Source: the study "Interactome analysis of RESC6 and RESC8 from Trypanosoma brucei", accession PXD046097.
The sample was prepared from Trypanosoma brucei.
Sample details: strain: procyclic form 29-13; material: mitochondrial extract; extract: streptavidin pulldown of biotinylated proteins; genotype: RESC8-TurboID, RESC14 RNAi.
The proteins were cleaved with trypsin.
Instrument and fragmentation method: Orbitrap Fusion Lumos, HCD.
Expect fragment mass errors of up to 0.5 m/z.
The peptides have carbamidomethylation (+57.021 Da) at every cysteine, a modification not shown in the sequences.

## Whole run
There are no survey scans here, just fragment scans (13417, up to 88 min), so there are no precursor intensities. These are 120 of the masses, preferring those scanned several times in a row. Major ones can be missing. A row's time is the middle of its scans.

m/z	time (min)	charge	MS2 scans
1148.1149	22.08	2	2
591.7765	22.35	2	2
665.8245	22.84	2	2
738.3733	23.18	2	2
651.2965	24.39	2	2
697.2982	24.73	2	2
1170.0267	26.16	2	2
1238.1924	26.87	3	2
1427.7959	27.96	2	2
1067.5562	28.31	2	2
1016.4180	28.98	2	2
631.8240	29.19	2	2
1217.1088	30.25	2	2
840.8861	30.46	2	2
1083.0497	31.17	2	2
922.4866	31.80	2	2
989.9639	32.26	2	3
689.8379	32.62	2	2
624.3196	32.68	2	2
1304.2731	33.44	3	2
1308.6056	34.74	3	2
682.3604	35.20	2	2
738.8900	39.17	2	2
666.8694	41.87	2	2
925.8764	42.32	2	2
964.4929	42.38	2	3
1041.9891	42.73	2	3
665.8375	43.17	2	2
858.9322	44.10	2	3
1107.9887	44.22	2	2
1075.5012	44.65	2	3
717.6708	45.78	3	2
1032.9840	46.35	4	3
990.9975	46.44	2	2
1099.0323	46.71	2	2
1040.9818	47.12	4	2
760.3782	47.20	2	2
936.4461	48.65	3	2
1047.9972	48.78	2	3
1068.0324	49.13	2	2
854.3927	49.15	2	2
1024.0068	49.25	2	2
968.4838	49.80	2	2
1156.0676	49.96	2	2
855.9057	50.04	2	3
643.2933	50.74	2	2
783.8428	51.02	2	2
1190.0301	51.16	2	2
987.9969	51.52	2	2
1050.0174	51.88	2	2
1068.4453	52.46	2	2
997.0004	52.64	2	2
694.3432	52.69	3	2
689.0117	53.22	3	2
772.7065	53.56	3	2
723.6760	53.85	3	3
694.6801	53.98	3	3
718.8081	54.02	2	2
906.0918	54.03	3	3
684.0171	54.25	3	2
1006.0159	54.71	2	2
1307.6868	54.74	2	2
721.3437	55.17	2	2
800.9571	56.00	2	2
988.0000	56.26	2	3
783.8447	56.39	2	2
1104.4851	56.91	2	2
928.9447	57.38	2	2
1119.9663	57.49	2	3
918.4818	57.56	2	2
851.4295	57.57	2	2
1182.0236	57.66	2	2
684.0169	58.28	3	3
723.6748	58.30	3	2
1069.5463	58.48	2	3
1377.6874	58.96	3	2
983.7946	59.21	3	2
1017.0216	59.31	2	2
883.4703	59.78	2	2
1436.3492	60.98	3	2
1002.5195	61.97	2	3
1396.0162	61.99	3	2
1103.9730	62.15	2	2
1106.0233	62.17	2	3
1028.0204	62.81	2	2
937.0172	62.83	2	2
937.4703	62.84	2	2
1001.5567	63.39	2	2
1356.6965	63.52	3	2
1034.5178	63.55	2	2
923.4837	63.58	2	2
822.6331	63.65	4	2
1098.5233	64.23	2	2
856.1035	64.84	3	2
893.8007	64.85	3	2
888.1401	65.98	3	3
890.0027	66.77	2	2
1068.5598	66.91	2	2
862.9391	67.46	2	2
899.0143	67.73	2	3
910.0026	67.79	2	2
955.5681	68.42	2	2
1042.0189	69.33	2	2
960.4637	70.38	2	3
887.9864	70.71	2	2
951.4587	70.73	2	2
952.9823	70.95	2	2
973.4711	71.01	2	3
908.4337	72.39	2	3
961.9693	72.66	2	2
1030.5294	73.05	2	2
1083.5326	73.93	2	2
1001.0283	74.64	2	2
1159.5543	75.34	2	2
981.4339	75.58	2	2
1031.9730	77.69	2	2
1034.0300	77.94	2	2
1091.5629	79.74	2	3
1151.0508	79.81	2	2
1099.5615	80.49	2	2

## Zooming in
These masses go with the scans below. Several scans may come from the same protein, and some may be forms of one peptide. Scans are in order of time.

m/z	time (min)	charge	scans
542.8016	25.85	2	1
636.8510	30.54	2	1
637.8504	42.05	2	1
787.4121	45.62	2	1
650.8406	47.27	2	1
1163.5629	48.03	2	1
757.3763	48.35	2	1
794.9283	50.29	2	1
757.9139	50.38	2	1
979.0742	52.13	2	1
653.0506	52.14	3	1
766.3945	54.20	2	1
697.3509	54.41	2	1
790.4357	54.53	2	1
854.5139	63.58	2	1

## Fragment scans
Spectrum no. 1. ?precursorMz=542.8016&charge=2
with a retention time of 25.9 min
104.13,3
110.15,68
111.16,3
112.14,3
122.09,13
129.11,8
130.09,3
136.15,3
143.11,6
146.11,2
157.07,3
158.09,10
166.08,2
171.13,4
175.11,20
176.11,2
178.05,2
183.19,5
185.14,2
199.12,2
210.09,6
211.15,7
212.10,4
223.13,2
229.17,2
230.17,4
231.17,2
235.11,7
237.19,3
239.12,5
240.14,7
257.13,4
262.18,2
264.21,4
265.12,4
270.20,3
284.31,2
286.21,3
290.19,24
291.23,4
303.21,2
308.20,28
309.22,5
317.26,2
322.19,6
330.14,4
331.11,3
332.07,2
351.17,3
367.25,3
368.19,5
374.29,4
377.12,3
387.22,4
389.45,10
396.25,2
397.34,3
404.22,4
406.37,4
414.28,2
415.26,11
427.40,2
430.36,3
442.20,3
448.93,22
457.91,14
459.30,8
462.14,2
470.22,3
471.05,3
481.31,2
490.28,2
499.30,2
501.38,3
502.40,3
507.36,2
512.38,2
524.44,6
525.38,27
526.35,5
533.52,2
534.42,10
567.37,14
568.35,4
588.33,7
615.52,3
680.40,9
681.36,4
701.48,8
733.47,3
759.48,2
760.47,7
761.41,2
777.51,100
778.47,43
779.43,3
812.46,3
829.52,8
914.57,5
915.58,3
Interpreted peaks:
175.11	y1
303.21	y2
404.22	y3
567.37	y4
680.40	y5
777.51	y6
389.45	y6^2
914.57	y7
457.91	y7^2
171.13	b2
308.20	b3
158.09	y1-NH3
286.21	y2-NH3
759.48	y6-H2O
448.93	y7-H2O^2
290.19	b3-H2O
143.11	a2
110.15	imm(H)
136.15	imm(Y)
568.35	y4+i
778.47	y6+i
915.58	y7+i
Sequences that fit:
1. AVHPLYTQR (almost certain, 99%)

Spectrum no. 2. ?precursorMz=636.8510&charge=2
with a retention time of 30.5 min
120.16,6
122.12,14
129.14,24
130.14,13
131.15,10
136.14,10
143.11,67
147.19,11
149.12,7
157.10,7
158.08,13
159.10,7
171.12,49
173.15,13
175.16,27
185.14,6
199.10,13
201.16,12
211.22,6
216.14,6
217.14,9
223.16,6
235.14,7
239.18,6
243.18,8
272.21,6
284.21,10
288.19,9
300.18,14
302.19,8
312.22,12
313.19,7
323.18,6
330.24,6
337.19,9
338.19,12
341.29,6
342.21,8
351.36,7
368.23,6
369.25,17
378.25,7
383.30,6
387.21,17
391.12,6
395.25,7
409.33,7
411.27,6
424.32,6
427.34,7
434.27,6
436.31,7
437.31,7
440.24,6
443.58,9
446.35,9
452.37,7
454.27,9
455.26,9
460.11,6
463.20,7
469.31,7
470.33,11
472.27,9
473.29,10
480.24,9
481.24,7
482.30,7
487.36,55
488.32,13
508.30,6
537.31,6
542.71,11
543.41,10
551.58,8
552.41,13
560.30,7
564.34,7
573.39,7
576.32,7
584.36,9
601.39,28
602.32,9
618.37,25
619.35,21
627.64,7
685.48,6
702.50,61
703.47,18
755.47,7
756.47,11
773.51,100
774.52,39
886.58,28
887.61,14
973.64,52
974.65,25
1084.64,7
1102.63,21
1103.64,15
Interpreted peaks:
175.16	y1
487.36	y4
601.39	y5
702.50	y6
773.51	y7
886.58	y8
973.64	y9
1102.63	y10
171.12	b2
300.18	b3
387.21	b4
157.10	y1-H2O
469.31	y4-H2O
470.33	y4-NH3
584.36	y5-NH3
685.48	y6-NH3
755.47	y7-H2O
756.47	y7-NH3
1084.64	y10-H2O
369.25	b4-H2O
143.11	a2
272.21	a3
472.27	a5
488.32	y4+i
602.32	y5+i
703.47	y6+i
774.52	y7+i
887.61	y8+i
974.65	y9+i
1103.64	y10+i
Sequences that fit:
1. GLESLATNPSKR (almost certain, 99%)

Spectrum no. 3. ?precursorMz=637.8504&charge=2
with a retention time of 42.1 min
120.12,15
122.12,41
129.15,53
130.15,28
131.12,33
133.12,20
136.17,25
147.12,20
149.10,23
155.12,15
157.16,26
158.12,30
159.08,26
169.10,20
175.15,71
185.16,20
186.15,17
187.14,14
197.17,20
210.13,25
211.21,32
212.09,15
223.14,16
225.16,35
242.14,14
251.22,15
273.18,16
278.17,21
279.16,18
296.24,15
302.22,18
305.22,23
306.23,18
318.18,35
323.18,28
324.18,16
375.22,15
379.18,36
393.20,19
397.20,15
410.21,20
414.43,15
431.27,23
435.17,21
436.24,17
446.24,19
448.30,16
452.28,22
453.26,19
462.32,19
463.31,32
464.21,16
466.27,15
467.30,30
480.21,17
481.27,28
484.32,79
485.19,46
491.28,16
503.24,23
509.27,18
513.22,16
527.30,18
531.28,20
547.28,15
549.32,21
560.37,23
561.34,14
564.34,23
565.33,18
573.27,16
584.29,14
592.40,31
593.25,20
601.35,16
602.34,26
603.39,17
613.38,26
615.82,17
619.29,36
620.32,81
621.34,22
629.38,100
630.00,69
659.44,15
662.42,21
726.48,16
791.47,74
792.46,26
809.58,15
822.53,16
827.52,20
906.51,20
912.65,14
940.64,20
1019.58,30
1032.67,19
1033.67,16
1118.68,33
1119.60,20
Interpreted peaks:
175.15	y1
448.30	y3
549.32	y4
662.42	y5
791.47	y6
906.51	y7
1019.58	y8
1118.68	y9
484.32	b4
613.38	b5
726.48	b6
827.52	b7
940.64	b8
157.16	y1-H2O
158.12	y1-NH3
318.18	y2-NH3
431.27	y3-NH3
531.28	y4-H2O
466.27	b4-H2O
467.30	b4-NH3
129.15	a1
792.46	y6+i
1119.60	y9+i
Sequences that fit:
1. RVLDEITLCR (about even, 50%)
2. RVLDELTLCR (about even, 50%)
Leucine and isoleucine cannot be told apart here.

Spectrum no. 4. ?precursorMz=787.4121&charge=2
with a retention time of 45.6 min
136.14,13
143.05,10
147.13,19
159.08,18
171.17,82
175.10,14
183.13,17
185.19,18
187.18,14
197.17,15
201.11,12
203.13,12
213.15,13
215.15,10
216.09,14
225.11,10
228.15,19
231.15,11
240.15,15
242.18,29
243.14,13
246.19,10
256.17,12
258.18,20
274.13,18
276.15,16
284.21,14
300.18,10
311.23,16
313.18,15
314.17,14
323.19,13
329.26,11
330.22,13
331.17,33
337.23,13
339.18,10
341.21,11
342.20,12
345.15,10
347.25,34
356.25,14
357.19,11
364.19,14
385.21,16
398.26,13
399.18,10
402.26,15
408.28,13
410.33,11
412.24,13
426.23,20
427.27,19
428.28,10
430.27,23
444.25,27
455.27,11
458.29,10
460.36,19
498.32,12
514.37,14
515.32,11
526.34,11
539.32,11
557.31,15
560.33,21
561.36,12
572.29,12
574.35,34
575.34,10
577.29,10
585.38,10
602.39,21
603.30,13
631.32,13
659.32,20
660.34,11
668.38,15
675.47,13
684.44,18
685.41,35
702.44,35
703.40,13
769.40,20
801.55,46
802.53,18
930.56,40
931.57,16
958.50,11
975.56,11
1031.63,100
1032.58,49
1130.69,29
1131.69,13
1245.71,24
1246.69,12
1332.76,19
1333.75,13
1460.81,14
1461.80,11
Interpreted peaks:
175.10	y1
331.17	y2
444.25	y3
1460.81	y12
313.18	y2-H2O
426.23	y3-H2O
183.13	a2
539.32	b5-H2O or y4-H2O
557.31	y4 or b5
668.38	y5-H2O or b6-H2O
1461.80	y12+i
Sequences that fit:
1. LPSMQEMAELIRR (less likely, 35%)
2. SEARCVVEALQRR (less likely, 15%)
Another sequence also explains some of the peaks.

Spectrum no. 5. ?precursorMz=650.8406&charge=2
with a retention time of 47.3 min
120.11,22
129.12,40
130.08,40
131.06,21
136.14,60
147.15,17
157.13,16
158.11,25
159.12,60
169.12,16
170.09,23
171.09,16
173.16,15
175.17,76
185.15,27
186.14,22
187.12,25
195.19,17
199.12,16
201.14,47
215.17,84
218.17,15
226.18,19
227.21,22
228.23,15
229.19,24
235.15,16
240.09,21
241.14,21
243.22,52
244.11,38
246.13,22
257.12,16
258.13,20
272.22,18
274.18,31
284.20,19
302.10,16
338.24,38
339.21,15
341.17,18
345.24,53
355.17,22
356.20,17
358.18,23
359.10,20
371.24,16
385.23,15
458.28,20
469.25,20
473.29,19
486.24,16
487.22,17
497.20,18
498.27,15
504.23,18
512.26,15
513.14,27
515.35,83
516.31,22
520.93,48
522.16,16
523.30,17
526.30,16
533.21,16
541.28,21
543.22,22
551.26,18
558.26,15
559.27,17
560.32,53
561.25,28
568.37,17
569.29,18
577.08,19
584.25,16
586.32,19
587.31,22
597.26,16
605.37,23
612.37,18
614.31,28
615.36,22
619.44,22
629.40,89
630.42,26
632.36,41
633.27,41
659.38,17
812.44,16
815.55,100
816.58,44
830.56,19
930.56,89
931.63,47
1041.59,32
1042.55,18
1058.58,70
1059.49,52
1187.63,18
Interpreted peaks:
175.17	y1
274.18	y2
345.24	y3
515.35	y5
629.40	y6
815.55	y7
930.56	y8
1058.58	y9
1187.63	y10
243.22	b2
371.24	b3
486.24	b4
157.13	y1-H2O
158.11	y1-NH3
612.37	y6-NH3
469.25	b4-NH3
215.17	a2
458.28	y4 or a4
159.12	imm(W)
516.31	y5+i
630.42	y6+i
816.58	y7+i
931.63	y8+i
1059.49	y9+i
Sequences that fit:
1. LEQDWNGLAVR (almost certain, 99%)

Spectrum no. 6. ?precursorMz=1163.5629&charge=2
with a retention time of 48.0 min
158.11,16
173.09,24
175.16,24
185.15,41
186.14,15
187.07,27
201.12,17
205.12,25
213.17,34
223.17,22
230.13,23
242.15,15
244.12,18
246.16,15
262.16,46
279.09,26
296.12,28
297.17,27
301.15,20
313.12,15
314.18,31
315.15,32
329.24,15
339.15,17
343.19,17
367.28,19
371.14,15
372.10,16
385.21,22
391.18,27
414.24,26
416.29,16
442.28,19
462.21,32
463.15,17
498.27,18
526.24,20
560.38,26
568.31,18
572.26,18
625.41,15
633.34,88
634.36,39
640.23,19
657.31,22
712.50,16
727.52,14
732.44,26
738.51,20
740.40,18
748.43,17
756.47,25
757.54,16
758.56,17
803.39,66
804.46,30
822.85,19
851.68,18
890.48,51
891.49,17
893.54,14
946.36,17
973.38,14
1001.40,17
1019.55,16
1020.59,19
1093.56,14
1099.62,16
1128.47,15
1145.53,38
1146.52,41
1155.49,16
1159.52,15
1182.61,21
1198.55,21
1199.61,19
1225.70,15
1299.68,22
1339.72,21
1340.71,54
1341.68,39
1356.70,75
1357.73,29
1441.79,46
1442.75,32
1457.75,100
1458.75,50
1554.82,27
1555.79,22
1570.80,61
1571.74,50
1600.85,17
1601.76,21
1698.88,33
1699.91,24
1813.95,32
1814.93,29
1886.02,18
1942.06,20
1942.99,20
Interpreted peaks: no ion series assigned
Sequences that fit: not identified

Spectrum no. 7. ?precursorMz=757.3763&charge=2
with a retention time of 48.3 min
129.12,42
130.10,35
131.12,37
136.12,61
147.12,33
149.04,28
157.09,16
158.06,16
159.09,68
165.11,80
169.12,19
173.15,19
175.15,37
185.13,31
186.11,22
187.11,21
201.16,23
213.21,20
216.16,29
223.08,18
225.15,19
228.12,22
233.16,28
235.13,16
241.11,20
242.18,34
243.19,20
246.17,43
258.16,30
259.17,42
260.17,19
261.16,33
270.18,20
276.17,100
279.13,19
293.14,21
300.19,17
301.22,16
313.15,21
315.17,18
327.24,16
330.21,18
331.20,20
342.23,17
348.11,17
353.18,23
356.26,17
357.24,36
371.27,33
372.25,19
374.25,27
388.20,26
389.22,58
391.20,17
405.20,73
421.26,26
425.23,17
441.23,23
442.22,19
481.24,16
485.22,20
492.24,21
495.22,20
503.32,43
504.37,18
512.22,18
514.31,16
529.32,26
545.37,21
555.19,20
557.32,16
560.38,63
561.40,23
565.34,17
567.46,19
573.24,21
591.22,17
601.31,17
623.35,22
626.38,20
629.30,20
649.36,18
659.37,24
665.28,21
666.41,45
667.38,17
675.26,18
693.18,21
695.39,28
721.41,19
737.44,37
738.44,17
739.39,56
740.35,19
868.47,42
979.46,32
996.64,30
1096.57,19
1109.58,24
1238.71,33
Interpreted peaks:
147.12	y1
246.17	y2
374.25	y3
503.32	y4
666.41	y5
737.44	y6
868.47	y7
996.64	y8
1109.58	y9
1238.71	y10
276.17	b2
405.20	b3
129.12	y1-H2O
356.26	y3-H2O
649.36	y5-NH3
258.16	b2-H2O
259.17	b2-NH3
388.20	b3-NH3
629.30	b5-NH3
136.12	imm(Y)
504.37	y4+i
667.38	y5+i
738.44	y6+i
Sequences that fit:
1. FQEIQMAYEQVK (almost certain, 99%)

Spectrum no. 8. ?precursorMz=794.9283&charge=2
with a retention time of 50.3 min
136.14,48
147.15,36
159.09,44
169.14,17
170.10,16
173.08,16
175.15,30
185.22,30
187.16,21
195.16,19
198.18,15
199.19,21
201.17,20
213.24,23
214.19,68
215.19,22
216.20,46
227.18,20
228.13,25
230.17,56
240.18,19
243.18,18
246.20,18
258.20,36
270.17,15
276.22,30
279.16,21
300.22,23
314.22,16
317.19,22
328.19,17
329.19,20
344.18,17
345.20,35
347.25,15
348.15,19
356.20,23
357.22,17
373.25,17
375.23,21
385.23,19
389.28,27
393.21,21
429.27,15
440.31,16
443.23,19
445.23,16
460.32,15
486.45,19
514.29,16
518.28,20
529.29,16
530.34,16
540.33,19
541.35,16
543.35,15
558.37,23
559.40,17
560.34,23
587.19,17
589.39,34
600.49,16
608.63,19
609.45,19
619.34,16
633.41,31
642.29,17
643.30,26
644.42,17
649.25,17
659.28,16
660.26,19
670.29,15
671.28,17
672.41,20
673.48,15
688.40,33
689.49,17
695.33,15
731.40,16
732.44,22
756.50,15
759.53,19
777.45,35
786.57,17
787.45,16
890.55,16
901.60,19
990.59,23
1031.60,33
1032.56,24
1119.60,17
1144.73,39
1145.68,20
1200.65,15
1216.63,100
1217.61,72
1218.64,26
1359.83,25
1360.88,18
Interpreted peaks:
147.15	y1
276.22	y2
389.28	y3
518.28	y4
589.39	y5
688.40	y6
1031.60	y9
1144.73	y10
1359.83	y12
230.17	b2
317.19	b3
445.23	b4
558.37	b5
901.60	b8
1200.65	b11
258.20	y2-H2O
213.24	b2-NH3
300.22	b3-NH3
540.33	b5-H2O
530.34	a5
689.49	y6+i
1032.56	y9+i
1145.68	y10+i
1360.88	y12+i
Sequences that fit:
1. TQSKLDEVVAEIEK (almost certain, 99%)

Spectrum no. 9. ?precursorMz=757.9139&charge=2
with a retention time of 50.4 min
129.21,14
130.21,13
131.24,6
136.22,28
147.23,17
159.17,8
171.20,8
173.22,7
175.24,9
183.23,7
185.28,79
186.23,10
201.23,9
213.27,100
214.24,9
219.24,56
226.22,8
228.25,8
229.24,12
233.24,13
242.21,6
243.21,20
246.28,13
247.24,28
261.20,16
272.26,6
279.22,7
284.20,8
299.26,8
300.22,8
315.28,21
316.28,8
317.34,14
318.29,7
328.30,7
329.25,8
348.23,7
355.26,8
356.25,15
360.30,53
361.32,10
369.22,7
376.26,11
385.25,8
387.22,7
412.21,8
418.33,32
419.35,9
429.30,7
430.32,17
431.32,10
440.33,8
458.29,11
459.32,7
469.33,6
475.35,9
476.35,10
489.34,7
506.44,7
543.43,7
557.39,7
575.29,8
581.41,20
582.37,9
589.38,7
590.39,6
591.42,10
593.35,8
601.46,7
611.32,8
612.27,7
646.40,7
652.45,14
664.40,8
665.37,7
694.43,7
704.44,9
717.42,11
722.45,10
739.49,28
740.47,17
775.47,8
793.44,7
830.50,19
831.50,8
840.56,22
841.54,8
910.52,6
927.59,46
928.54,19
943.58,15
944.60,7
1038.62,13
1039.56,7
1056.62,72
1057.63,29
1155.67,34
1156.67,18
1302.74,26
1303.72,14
Interpreted peaks:
147.23	y1
246.28	y2
317.34	y3
418.33	y4
581.41	y5
652.45	y6
739.49	y7
840.56	y8
927.59	y9
1056.62	y10
1155.67	y11
1302.74	y12
213.27	b2
360.30	b3
129.21	y1-H2O
228.25	y2-H2O
229.24	y2-NH3
299.26	y3-H2O
722.45	y7-NH3
910.52	y9-NH3
1038.62	y10-H2O
185.28	a2
136.22	imm(Y)
361.32	b3+i
419.35	y4+i
582.37	y5+i
740.47	y7+i
841.54	y8+i
928.54	y9+i
1057.63	y10+i
1156.67	y11+i
1303.72	y12+i
Sequences that fit:
1. VLFVESTSAYTAVK (almost certain, 99%)

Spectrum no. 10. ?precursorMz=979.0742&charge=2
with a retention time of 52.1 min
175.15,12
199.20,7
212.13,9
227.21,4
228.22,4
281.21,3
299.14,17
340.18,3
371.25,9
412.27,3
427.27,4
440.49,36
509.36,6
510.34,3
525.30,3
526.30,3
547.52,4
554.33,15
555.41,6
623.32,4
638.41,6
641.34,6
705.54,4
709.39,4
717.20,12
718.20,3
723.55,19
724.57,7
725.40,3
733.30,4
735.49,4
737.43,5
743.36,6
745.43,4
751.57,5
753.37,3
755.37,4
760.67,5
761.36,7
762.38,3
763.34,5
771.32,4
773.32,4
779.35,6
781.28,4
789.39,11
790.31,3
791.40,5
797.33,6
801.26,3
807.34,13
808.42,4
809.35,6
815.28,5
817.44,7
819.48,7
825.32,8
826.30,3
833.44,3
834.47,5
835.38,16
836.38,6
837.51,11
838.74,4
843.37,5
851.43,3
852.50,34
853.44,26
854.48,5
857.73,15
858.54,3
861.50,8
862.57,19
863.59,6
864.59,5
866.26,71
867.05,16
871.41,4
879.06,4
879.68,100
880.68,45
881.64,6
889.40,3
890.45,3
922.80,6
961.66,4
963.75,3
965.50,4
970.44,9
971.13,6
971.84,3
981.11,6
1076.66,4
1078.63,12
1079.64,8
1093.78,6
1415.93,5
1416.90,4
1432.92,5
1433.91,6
Interpreted peaks:
175.15	y1
371.25	y3
879.68	y8
1093.78	y10
1432.92	y13
717.20	y13^2
866.26	y16^2
227.21	b2
525.30	b5
735.49	b7
963.75	b9
1078.63	b10
509.36	y4-H2O
862.57	y8-NH3
1076.66	y10-NH3
199.20	a2
970.44	precursor-H2O^2
863.59	y8-NH3+i
880.68	y8+i
1079.64	b10+i
1433.91	y13+i
Sequences that fit:
1. LLPNSPLEVDPVGVRPVR (almost certain, 99%)

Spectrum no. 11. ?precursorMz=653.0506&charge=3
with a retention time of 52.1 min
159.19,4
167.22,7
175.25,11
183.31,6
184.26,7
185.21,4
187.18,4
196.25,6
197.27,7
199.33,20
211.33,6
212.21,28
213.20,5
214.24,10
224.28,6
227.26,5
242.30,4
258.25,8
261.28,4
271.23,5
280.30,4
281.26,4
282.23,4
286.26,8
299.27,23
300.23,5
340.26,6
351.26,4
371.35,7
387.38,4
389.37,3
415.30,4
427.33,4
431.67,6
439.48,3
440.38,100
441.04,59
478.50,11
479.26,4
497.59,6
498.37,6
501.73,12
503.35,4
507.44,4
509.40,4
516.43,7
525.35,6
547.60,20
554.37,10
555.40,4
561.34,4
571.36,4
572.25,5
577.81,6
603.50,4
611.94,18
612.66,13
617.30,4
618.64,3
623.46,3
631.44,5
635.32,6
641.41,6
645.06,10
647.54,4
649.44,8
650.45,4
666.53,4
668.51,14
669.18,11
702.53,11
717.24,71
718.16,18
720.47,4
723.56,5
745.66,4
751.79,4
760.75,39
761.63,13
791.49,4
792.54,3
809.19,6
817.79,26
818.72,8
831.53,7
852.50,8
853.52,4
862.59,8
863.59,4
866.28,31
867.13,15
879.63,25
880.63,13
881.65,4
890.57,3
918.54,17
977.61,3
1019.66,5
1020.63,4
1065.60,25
Same neutral mass as scan 10, at another charge and at about the same time. Shared peaks include that scan's b2, b5, y1, y3, y8, y13^2 and y16^2.
Interpreted peaks:
175.25	y1
371.35	y3
879.63	y8
440.38	y8^2
547.60	y10^2
611.94	y11^2
668.51	y12^2
717.24	y13^2
478.50	y13^3
760.75	y14^2
817.79	y15^2
866.28	y16^2
227.26	b2
525.35	b5
199.33	a2
880.63	y8+i
Sequences that fit:
1. LLPNSPLEVDPVGVRPVR (almost certain, 99%)

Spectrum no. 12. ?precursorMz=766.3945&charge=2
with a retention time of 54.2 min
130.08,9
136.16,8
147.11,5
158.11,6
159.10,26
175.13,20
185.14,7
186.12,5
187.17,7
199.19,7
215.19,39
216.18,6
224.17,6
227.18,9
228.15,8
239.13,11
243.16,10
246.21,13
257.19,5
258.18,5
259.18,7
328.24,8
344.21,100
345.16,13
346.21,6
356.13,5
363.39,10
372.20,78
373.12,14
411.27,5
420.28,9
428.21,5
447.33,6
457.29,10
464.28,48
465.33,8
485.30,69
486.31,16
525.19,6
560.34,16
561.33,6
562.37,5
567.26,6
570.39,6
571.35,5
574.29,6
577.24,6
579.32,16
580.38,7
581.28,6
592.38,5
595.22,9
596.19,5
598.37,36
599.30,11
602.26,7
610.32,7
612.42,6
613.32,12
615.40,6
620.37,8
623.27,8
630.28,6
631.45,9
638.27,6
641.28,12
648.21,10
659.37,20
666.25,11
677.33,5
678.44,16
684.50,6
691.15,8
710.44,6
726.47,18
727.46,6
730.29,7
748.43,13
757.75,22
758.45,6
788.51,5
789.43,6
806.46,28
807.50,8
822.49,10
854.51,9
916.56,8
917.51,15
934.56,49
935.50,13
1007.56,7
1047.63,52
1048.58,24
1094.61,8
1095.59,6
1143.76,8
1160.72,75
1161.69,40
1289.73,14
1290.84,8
Interpreted peaks:
175.13	y1
485.30	y4
598.37	y5
726.47	y6
577.24	b5
806.46	b7
934.56	b8
1047.63	b9
158.11	y1-NH3
259.18	b2-NH3
356.13	b3-NH3
560.34	b5-NH3
788.51	b7-H2O
789.43	b7-NH3
916.56	b8-H2O
917.51	b8-NH3
677.33	a6
757.75	precursor-H2O^2
486.31	y4+i
561.33	b5-NH3+i
599.30	y5+i
727.46	y6+i
807.50	b7+i
935.50	b8+i
1048.58	b9+i
Sequences that fit:
1. M[Oxidation]QPFGQTQLVPNR (almost certain, 98%)

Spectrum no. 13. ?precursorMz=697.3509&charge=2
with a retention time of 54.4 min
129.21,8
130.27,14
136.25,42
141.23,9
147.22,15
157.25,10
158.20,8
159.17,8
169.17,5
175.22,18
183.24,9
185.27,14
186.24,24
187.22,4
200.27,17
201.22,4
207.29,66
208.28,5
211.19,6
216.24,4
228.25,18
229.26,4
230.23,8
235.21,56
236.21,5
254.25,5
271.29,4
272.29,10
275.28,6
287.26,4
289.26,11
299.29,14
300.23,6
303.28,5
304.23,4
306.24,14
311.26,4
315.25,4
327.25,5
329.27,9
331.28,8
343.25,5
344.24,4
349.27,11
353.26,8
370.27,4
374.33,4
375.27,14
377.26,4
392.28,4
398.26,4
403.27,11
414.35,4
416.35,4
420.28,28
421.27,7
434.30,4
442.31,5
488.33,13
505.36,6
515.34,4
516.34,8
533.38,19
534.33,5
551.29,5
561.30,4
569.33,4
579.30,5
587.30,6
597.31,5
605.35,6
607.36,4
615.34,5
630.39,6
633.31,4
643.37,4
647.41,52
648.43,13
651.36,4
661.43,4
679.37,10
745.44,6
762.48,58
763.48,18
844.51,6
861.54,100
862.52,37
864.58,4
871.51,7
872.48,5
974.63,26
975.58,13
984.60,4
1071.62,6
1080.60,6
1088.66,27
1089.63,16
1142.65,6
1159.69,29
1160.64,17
Interpreted peaks:
175.22	y1
289.26	y2
647.41	y5
762.48	y6
861.54	y7
1088.66	y9
1159.69	y10
235.21	b2
306.24	b3
157.25	y1-H2O
271.29	y2-H2O
272.29	y2-NH3
630.39	y5-NH3
745.44	y6-NH3
1071.62	y9-NH3
1142.65	y10-NH3
615.34	b6-NH3
207.29	a2
392.28	a4
505.36	a5
403.27	b4-NH3 or y3-NH3
420.28	b4 or y3
533.38	b5 or y4
974.63	y8 or b9
136.25	imm(Y)
648.43	y5+i
763.48	y6+i
862.52	y7+i
1089.63	y9+i
1160.64	y10+i
Sequences that fit:
1. AYANIVDNIMNR (almost certain, 99%)

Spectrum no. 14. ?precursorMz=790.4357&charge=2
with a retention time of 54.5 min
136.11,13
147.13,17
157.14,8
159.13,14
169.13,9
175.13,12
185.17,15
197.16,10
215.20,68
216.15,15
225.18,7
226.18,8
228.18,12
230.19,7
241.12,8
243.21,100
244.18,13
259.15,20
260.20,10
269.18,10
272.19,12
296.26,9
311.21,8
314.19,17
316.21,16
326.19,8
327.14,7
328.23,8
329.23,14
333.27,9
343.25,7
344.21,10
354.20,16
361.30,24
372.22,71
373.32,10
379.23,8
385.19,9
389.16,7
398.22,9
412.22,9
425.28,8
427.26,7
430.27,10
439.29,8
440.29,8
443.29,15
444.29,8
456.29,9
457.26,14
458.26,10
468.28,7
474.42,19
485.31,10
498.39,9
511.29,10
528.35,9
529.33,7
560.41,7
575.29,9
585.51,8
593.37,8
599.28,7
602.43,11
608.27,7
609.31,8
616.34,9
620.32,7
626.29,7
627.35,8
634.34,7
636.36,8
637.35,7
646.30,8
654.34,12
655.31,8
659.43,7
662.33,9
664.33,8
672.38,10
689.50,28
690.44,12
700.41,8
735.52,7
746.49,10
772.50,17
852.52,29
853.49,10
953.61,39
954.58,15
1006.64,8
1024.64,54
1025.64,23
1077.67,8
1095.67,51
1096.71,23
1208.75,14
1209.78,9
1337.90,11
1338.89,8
Interpreted peaks:
147.13	y1
361.30	y3
474.42	y4
602.43	y5
689.50	y6
852.52	y7
953.61	y8
1024.64	y9
1095.67	y10
1208.75	y11
1337.90	y12
243.21	b2
372.22	b3
485.31	b4
627.35	b6
343.25	y3-H2O
585.51	y5-NH3
1006.64	y9-H2O
1077.67	y10-H2O
225.18	b2-H2O
354.20	b3-H2O
609.31	b6-H2O
215.20	a2
344.21	a3
528.35	a5
599.28	a6
700.41	a7
457.26	a4 or y4-NH3
136.11	imm(Y)
373.32	b3+i
690.44	y6+i
853.49	y7+i
954.58	y8+i
1025.64	y9+i
1096.71	y10+i
1209.78	y11+i
1338.89	y12+i
Sequences that fit:
1. LEELAATYSQLTLK (almost certain, 99%)

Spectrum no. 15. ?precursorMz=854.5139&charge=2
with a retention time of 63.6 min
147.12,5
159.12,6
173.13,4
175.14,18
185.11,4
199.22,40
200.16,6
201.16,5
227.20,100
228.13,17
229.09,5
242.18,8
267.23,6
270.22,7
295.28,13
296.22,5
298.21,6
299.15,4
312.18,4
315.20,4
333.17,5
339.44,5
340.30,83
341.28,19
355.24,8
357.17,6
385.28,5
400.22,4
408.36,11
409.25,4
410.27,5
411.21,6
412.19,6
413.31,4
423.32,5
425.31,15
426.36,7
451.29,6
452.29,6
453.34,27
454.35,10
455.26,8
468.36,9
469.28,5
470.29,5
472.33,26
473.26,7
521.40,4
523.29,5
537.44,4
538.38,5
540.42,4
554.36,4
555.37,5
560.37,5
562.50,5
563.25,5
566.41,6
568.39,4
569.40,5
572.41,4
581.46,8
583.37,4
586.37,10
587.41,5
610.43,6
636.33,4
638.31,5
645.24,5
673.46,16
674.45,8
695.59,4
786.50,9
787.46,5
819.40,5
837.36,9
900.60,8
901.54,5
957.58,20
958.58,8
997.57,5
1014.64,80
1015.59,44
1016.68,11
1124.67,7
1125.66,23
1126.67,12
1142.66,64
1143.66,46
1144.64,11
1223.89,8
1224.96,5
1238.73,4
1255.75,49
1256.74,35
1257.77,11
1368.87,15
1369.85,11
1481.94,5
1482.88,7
Interpreted peaks:
175.14	y1
472.33	y4
586.37	y5
673.46	y6
786.50	y7
900.60	y8
957.58	y9
1014.64	y10
1142.66	y11
1255.75	y12
1368.87	y13
1481.94	y14
227.20	b2
340.30	b3
453.34	b4
566.41	b5
568.39	y5-H2O
569.40	y5-NH3
997.57	y10-NH3
1124.67	y11-H2O
1125.66	y11-NH3
1238.73	y12-NH3
199.22	a2
473.26	y4+i
587.41	y5+i
674.45	y6+i
787.46	y7+i
901.54	y8+i
958.58	y9+i
1015.59	y10+i
1126.67	y11-NH3+i
1143.66	y11+i
1256.74	y12+i
1369.85	y13+i
Sequences that fit:
1. LLLLLQGGNLSNPTVR (almost certain, 99%)

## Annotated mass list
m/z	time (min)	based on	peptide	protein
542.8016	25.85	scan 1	AVHPLYTQR	methionine--tRNA ligase (Q38C91)
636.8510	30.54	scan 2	GLESLATNPSKR	Large ribosomal subunit protein uL15/eL18 domain-containing protein (Q57U68)
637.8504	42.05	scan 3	RVLDEITLCR (I or L uncertain)	-
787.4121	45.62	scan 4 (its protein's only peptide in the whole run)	LPSMQEMAELIRR (only a guess)	Serine/threonine-protein phosphatase (Q38AV2), if the peptide is right (rests on one peptide)
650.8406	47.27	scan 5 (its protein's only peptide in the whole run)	LEQDWNGLAVR	ELO1 (rests on one peptide)
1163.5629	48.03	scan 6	unlabelled	-
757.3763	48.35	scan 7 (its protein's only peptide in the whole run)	FQEIQMAYEQVK	Chaperone protein DNAJ, putative (Q388L6) (rests on one peptide)
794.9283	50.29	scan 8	TQSKLDEVVAEIEK	Tb05.30H13.140
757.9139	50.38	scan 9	VLFVESTSAYTAVK	Long-chain-fatty acid-CoA ligase protein, putative (Q385W8)
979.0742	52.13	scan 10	LLPNSPLEVDPVGVRPVR	RNA editing complex protein MP67 (Q38B71)
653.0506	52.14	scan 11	LLPNSPLEVDPVGVRPVR	RNA editing complex protein MP67 (Q38B71)
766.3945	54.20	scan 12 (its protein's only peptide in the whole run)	M[Oxidation]QPFGQTQLVPNR	C3H1-type domain-containing protein (Q389B0) (rests on one peptide)
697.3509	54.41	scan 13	AYANIVDNIMNR	Long-chain-fatty acid-CoA ligase protein, putative (Q385W8)
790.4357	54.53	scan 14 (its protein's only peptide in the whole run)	LEELAATYSQLTLK	Tb07.26A24.780 (rests on one peptide)
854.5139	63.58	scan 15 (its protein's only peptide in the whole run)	LLLLLQGGNLSNPTVR	Tb07.10C21.590 (rests on one peptide)

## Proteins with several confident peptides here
- Scans 9 and 13: 2 peptides of Long-chain-fatty acid-CoA ligase protein, putative (Tb11.02.2070, Q385W8). These scans cover residues 166-179 and 329-340 of its 665 residues.